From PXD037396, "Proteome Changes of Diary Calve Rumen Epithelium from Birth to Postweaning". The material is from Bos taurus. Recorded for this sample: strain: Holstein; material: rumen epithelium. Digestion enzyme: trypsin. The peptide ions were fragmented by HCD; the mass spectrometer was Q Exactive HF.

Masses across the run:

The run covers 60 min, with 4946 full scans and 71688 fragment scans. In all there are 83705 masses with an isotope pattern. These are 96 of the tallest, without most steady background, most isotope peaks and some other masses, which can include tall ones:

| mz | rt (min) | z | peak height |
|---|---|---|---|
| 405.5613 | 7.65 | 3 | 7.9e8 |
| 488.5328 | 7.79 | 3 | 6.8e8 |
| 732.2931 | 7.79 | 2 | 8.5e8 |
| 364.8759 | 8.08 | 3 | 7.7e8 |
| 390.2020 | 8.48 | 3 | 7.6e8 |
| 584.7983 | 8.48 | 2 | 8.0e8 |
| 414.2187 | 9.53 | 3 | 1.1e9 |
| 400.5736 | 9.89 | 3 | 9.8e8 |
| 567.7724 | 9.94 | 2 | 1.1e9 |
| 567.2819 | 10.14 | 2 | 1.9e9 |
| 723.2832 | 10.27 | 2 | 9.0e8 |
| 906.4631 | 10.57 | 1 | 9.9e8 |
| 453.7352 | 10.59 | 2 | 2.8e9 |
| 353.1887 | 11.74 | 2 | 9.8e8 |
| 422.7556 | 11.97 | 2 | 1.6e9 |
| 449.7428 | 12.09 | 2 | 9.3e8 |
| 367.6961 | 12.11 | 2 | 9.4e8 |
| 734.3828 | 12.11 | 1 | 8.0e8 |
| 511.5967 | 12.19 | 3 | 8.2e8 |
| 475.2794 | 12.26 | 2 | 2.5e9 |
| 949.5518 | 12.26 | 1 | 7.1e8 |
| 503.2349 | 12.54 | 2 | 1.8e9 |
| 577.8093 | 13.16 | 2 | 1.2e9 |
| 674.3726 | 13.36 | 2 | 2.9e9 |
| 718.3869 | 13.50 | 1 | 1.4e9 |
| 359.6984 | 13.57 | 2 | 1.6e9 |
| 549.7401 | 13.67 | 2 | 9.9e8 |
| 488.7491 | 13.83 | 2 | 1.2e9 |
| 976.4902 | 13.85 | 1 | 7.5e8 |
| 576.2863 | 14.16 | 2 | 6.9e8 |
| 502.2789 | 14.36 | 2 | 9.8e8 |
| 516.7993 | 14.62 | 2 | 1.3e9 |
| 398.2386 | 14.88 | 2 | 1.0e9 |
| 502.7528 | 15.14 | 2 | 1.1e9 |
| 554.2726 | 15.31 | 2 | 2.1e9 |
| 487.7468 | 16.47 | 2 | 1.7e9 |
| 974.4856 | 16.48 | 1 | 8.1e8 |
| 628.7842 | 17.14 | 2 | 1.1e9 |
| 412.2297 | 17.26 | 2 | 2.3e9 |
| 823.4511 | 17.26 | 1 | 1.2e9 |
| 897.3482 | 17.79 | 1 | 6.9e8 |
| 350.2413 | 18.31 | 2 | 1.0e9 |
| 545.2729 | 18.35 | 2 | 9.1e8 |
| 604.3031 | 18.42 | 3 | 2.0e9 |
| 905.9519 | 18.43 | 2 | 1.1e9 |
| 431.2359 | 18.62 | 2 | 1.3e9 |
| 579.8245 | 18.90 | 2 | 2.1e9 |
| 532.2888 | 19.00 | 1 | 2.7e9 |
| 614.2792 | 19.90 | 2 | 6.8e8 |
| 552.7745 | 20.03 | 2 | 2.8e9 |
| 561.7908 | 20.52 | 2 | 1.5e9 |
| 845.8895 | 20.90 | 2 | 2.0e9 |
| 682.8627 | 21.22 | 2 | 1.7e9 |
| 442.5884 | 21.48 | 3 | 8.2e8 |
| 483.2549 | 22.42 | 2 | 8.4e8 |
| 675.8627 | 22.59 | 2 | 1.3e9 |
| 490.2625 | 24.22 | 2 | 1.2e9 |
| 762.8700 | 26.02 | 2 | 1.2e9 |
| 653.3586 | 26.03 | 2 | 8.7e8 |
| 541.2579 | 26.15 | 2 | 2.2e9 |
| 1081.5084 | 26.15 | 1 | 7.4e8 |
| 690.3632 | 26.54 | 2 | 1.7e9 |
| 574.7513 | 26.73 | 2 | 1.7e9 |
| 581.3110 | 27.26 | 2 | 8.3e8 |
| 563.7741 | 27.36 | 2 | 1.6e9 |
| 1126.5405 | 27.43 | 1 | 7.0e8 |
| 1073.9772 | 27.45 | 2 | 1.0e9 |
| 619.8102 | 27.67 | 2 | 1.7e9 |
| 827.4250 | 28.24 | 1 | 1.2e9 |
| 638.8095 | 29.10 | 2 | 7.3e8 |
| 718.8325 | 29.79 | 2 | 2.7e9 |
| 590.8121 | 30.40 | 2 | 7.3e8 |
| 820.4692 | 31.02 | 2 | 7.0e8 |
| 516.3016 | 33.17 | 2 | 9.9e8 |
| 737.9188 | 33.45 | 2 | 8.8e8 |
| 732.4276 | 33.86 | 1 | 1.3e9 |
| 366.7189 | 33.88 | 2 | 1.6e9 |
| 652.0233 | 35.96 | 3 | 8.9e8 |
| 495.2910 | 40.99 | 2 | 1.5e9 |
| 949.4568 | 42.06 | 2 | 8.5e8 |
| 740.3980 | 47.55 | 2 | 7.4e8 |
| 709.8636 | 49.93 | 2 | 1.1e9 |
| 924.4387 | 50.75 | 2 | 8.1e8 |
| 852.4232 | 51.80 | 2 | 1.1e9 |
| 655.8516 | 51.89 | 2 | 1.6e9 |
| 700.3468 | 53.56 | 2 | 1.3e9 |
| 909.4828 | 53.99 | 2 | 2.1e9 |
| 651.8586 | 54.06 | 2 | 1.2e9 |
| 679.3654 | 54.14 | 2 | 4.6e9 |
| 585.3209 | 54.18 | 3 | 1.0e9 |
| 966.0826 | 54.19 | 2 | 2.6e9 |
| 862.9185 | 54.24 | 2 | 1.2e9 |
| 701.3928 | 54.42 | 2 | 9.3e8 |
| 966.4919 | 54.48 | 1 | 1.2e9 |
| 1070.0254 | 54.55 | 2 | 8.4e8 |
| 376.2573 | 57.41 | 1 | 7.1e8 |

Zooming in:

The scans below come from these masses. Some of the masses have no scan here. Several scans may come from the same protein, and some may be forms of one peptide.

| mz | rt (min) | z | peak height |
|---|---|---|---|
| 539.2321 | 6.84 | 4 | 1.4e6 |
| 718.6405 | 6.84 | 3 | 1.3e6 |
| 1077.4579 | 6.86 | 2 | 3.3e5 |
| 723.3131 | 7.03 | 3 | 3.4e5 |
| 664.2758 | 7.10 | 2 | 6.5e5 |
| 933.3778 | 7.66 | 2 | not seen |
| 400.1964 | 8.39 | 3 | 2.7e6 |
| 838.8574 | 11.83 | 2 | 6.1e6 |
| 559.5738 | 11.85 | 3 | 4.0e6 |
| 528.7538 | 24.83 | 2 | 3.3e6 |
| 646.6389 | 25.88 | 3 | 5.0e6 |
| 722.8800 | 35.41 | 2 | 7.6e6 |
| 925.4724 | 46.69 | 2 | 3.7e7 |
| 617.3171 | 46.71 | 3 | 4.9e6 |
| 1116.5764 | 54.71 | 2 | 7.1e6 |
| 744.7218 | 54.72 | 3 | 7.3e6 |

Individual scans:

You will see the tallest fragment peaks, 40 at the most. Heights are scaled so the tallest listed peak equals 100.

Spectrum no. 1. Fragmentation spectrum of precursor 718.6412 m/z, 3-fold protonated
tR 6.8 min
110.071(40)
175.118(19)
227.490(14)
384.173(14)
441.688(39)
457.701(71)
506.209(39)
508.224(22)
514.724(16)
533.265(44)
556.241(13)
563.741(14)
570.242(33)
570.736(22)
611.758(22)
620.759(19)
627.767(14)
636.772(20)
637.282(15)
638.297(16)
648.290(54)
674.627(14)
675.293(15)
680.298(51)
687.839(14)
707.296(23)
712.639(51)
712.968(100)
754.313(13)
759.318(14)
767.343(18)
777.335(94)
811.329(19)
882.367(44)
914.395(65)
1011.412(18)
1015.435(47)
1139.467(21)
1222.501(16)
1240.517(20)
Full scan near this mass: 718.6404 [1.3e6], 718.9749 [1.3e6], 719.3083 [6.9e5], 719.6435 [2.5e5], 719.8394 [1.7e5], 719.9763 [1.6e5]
ID: DRQTHEDEQTHEDEQTR
How sure: 99%
Competing matches: -
Source protein: Repetin (RPTN, A0A3Q1M4I0)
Explained peaks:
175.118	y1
533.265	y4
648.290	y5
777.335	y6
914.395	y7
457.701	y7 2+
1015.435	y8
508.224	y8 2+
636.772	y10 2+
680.298	y16 3+
638.297	b5
767.343	b6
384.173	b6 2+
882.367	b7
441.688	b7 2+
1011.412	b8
506.209	b8 2+
1139.467	b9
570.242	b9 2+
1240.517	b10
620.759	b10 2+
811.329	b13 2+
759.318	y6-H2O
563.741	y9-NH3 2+
627.767	y10-H2O 2+
1222.501	b10-H2O
611.758	b10-H2O 2+
712.639	prec-H2O 3+
712.968	prec-NH3 3+
110.071	immonium H

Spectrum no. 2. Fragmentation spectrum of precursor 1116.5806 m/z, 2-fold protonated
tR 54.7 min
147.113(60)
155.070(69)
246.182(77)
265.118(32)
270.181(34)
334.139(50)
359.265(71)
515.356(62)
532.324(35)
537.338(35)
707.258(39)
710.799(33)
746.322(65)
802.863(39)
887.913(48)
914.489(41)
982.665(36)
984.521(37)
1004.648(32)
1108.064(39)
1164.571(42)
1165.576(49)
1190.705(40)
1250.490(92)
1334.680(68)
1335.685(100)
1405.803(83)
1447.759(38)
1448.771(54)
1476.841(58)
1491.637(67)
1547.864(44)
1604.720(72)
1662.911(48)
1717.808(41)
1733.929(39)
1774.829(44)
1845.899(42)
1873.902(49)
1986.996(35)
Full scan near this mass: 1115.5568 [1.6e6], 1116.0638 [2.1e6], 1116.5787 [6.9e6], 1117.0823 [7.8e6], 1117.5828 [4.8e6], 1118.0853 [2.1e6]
ID: YTSFADAASQADGLALIGVLVK with a sodium ion in place of a proton (+21.982 Da); the site is not settled
How sure: 90%
Competing matches: -
Source protein: a variant or close relative of Carbonic anhydrase 1 (CA1, Q1LZA1)
Explained peaks:
147.113	y1
246.182	y2
359.265	y3
515.356	y5
982.665	y10
1190.705	y12
1405.803	y14
1476.841	y15
1547.864	y16
1662.911	y17
1733.929	y18
984.521	y20 2+
265.118	b2
1250.490	b12
1491.637	b15
1604.720	b16
1717.808	b17
1774.829	b18
1873.902	b19
1986.996	b20
334.139	b3-H2O
1845.899	a19
1108.064	prec-NH3 2+
270.181	int(IGV)

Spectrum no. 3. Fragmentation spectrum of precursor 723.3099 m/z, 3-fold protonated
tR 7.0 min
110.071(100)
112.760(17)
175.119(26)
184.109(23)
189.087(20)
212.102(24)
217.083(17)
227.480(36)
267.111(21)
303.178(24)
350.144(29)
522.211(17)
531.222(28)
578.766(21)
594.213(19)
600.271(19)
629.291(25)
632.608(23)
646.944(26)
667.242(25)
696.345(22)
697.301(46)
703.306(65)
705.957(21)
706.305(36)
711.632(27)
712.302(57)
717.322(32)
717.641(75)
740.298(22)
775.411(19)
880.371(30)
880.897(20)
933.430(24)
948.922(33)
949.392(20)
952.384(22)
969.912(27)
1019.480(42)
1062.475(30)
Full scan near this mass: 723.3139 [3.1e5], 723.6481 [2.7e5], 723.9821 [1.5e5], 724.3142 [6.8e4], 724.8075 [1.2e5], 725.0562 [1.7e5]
ID: QTHEDEQTHEDEQTR(+0.98)QR
How sure: 75%
Competing matches: -
Source protein: Repetin (RPTN, A0A3Q1M4I0), if the peptide is right
Explained peaks:
175.119	y1
303.178	y2
933.430	y7
1062.475	y8
600.271	y9 2+
969.912	y15 2+
646.944	y15 3+
740.298	b6
706.305	y11-NH3 2+
212.102	b2-H2O
350.144	b3-NH3
594.213	b5-NH3
667.242	b11-NH3 2+
717.322	prec-H2O 3+
717.641	prec-NH3 3+
267.111	int(HE)
110.071	immonium H

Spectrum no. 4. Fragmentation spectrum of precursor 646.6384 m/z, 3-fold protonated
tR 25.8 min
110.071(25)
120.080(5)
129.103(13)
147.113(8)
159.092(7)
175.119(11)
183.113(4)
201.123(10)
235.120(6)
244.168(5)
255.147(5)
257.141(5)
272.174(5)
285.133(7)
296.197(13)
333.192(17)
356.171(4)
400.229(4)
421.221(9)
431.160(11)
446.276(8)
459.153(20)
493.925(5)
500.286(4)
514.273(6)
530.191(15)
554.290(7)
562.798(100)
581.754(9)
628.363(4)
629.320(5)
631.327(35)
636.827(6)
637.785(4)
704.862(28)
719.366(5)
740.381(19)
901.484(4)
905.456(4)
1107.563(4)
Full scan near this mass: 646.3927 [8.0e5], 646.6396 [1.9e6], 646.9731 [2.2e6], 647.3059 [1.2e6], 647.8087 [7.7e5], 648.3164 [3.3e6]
ID: C(+39.99)SDLAFHPTQNAGRPQR
How sure: 35%
Competing matches: -
Source protein: Repetin (RPTN, A0A3Q1M4I0), if the peptide is right
Explained peaks:
175.119	y1
400.229	y3
514.273	y9 2+
562.798	y10 2+
631.327	y11 2+
704.862	y12 2+
740.381	y13 2+
459.153	b4
530.191	b5
1107.563	y10-NH3
554.290	y10-NH3 2+
431.160	a4
235.120	int(HP)
257.141	int(FH-CO)
285.133	int(FH)
356.171	int(AFH)
110.071	immonium H
120.080	immonium F

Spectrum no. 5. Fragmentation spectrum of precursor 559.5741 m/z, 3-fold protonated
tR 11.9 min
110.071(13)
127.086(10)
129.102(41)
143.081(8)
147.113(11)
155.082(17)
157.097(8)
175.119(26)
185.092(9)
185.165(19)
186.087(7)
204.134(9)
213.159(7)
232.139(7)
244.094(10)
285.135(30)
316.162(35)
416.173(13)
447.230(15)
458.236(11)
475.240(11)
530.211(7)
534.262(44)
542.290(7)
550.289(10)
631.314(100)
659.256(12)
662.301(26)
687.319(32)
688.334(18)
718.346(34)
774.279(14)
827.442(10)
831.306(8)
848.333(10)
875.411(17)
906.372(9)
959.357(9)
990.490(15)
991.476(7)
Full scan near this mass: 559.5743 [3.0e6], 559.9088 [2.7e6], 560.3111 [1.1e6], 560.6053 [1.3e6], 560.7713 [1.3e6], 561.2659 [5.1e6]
ID: FHMNEDGQSPSSQGR
How sure: 99%
Competing matches: -
Source protein: Repetin (RPTN, A0A3Q1M4I0)
Explained peaks:
175.119	y1
232.139	y2
447.230	y4
534.262	y5
631.314	y6
316.162	y6 2+
718.346	y7
285.135	b2
416.173	b3
530.211	b4
659.256	b5
774.279	b6
831.306	b7
959.357	b8
157.097	int(SP-CO)
185.092	int(SP)
186.087	int(GQ)
244.094	int(NE)
110.071	immonium H

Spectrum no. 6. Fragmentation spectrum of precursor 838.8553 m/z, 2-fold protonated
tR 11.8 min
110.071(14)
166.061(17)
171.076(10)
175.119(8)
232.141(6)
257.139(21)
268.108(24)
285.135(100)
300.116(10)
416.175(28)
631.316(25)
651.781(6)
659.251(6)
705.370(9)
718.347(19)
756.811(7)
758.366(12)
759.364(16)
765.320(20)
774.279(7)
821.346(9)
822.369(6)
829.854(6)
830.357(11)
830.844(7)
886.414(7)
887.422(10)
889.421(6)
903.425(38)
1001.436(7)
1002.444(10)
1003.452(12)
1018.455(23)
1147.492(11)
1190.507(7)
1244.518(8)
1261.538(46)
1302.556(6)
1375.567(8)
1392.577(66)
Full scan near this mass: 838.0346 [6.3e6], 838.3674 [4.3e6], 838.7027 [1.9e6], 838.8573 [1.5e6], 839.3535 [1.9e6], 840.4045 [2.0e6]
Same neutral mass as scan 5, in a different charge state and at about the same time. Shared peaks include scan 5's b2, b3, b6, y1, y2, y6 and y7.
ID: FHMNEDGQSPSSQGR
How sure: 99%
Competing matches: -
Source protein: Repetin (RPTN, A0A3Q1M4I0)
Explained peaks:
175.119	y1
232.141	y2
631.316	y6
718.347	y7
903.425	y9
1018.455	y10
1147.492	y11
1261.538	y12
1392.577	y13
765.320	y14 2+
285.135	b2
416.175	b3
774.279	b6
1001.436	y10-NH3
1244.518	y12-NH3
1375.567	y13-NH3
756.811	y14-NH3 2+
257.139	a2
829.854	prec-H2O 2+
110.071	immonium H
830.357	prec-H2O 2+ 13C

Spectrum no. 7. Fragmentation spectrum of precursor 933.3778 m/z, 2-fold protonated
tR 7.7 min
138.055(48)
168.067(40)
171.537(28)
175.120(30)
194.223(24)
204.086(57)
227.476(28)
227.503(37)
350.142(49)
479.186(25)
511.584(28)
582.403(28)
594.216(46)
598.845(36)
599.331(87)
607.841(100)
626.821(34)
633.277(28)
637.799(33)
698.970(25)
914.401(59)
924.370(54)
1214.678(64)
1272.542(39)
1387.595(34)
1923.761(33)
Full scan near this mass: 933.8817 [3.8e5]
Against scan 1, this peptide measures about 288.16 Da lighter. Recurring here: scan 1's y1 and y7. Shifted by that mass: scan 1's b5 to 350.142 (b3 here), b6 to 479.186 (b4 here), b7 to 594.216 (b5 here).
ID: (-17.03)-QTHEDEQTHEDEQTR
How sure: 90%
Competing matches: -
Source protein: Repetin (RPTN, A0A3Q1M4I0)
Explained peaks:
175.120	y1
914.401	y7
1272.542	y10
1387.595	y11
350.142	b3
479.186	b4
594.216	b5
924.370	prec-H2O 2+

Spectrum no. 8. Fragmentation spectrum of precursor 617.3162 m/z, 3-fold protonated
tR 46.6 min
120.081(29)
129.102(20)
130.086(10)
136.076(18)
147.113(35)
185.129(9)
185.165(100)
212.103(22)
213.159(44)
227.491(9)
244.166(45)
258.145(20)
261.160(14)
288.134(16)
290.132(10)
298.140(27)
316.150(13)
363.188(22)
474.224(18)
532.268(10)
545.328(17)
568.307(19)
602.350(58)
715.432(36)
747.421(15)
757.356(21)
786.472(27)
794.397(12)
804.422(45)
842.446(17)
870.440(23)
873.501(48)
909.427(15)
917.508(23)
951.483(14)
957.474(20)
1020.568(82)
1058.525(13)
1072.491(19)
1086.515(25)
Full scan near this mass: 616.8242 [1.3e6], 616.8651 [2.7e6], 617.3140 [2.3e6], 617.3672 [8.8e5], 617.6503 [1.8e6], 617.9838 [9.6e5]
ID: ATIAPNPLYDYVQEQK
How sure: 90%
Competing matches: -
Source protein: Repetin (RPTN, A0A3Q1M4I0)
Explained peaks:
147.113	y1
532.268	y4
794.397	y6
909.427	y7
1072.491	y8
568.307	b6
129.102	y1-H2O
130.086	y1-NH3
258.145	y2-NH3
136.076	immonium Y

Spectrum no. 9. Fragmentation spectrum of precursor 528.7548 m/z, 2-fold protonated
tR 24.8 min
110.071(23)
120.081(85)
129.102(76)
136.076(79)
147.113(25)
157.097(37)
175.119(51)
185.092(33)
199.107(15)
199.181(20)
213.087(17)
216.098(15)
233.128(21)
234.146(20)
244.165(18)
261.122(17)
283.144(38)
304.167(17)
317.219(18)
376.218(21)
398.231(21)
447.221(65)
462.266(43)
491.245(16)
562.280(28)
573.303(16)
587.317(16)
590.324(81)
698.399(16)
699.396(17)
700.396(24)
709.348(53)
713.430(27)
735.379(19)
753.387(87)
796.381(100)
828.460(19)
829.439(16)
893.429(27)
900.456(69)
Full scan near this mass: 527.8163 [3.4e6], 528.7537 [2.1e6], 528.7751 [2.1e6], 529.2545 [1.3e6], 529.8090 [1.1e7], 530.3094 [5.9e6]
ID: YPSFADAASK
How sure: 99%
Competing matches: -
Source protein: a variant or close relative of Carbonic anhydrase 1 (CA1, Q1LZA1)
Explained peaks:
147.113	y1
234.146	y2
376.218	y4
491.245	y5
562.280	y6
709.348	y7
796.381	y8
893.429	y9
447.221	y9 2+
261.122	b2
129.102	y1-H2O
233.128	a2
120.081	immonium F
136.076	immonium Y

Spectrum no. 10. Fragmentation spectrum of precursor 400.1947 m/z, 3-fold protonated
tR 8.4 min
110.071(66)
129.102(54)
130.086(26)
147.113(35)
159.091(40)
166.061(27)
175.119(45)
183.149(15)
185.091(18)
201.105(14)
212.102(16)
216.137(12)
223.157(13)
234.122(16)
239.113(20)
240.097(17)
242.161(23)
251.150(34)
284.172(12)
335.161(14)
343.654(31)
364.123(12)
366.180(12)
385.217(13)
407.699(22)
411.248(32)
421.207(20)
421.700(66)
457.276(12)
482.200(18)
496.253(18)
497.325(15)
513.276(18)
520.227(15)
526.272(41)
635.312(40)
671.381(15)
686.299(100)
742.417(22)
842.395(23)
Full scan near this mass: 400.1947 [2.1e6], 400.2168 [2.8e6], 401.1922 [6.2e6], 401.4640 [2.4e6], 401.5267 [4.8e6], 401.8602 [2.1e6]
ID: QQQDWQTHK
How sure: 90%
Competing matches: -
Source protein: Repetin (RPTN, A0A3Q1M4I0)
Explained peaks:
147.113	y1
284.172	y2
385.217	y3
513.276	y4
407.699	y6 2+
686.299	b5
129.102	y1-H2O
130.086	y1-NH3
496.253	y4-NH3
239.113	b2-H2O
240.097	b2-NH3
482.200	b4-H2O
110.071	immonium H
159.091	immonium W

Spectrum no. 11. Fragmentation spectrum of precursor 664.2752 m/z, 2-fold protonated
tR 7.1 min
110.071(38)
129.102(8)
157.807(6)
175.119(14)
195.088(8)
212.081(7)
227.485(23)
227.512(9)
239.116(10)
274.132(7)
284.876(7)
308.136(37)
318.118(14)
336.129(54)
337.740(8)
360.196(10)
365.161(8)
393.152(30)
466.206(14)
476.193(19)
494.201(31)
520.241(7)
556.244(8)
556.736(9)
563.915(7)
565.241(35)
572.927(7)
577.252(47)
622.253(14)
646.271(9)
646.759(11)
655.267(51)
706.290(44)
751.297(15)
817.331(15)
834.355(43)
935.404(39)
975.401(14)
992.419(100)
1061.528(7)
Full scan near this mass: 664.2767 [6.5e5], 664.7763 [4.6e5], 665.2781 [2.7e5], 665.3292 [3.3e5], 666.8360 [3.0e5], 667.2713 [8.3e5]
ID: (-17.03)-QSHGTQEGC(+57.02)ANR
How sure: 99%
Competing matches: -
Source protein: Repetin (RPTN, A0A3Q1M4I0)
Explained peaks:
175.119	y1
360.196	y3
577.252	y5
706.290	y6
834.355	y7
935.404	y8
992.419	y9
565.241	y10 2+
336.129	b3
393.152	b4
494.201	b5
622.253	b6
751.297	b7
817.331	y7-NH3
975.401	y9-NH3
556.244	y10-H2O 2+
556.736	y10-NH3 2+
318.118	b3-H2O
476.193	b5-H2O
308.136	a3
466.206	a5
655.267	prec-H2O 2+
195.088	int(HG)
110.071	immonium H

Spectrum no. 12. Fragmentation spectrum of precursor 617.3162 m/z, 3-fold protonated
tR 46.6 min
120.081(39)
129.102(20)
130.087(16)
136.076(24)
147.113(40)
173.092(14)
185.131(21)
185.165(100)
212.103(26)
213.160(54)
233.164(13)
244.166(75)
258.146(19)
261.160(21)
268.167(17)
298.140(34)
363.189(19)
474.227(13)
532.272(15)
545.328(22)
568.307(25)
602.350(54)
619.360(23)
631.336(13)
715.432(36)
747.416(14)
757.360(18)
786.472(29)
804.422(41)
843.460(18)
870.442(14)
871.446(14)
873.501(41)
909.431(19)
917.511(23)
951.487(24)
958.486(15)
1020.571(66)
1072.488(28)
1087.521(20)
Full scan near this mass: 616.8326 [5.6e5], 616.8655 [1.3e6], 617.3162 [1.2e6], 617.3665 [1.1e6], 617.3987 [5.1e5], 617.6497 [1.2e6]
Same precursor as scan 8 and at about the same time. Recurring here: that scan's b6, y1, y4, y7 and y8.
ID: ATIAPNPLYDYVQEQK
How sure: 90%
Competing matches: -
Source protein: Repetin (RPTN, A0A3Q1M4I0)
Explained peaks:
147.113	y1
532.272	y4
631.336	y5
909.431	y7
1072.488	y8
173.092	b2
568.307	b6
129.102	y1-H2O
130.087	y1-NH3
258.146	y2-NH3
268.167	b3-H2O
136.076	immonium Y

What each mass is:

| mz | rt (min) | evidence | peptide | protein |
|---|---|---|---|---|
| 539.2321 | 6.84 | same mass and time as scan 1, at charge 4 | DRQTHEDEQTHEDEQTR | RPTN |
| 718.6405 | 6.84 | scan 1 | DRQTHEDEQTHEDEQTR | RPTN |
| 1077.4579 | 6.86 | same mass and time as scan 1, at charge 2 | DRQTHEDEQTHEDEQTR | RPTN |
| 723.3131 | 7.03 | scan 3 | QTHEDEQTHEDEQTR(+0.98)QR (uncertain) | RPTN, if the peptide is right |
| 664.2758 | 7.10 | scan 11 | (-17.03)-QSHGTQEGC(+57.02)ANR | RPTN |
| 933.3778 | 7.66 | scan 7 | (-17.03)-QTHEDEQTHEDEQTR | RPTN |
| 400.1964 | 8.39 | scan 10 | QQQDWQTHK | RPTN |
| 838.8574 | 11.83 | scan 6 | FHMNEDGQSPSSQGR | RPTN |
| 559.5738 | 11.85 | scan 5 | FHMNEDGQSPSSQGR | RPTN |
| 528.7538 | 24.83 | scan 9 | YPSFADAASK | a variant or close relative of CA1 |
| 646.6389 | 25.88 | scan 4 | C(+39.99)SDLAFHPTQNAGRPQR (only a guess) | RPTN, if the peptide is right |
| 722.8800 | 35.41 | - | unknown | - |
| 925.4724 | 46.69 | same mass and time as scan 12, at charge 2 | ATIAPNPLYDYVQEQK | RPTN |
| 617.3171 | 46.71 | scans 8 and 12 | ATIAPNPLYDYVQEQK | RPTN |
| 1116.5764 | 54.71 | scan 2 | YTSFADAASQADGLALIGVLVK with a sodium ion in place of a proton (+21.982 Da) (unlocalised) | a variant or close relative of CA1 |
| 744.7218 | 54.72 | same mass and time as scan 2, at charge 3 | YTSFADAASQADGLALIGVLVK + a sodium ion in place of a proton (+21.982 Da) (site open) | a variant or close relative of CA1 |

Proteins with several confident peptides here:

- Scans 1, 5, 6, 7, 8, 10, 11 and 12: 6 peptides of Repetin (RPTN, A0A3Q1M4I0). These scans cover residues 1109-1125, 1141-1149, 1161-1172, 1175-1189 and 1217-1232 of its 1236 residues. Scans 3 and 4 may belong here too.
- Scans 2 and 9: 2 peptides of Carbonic anhydrase 1 (CA1, Q1LZA1) or of its close relatives.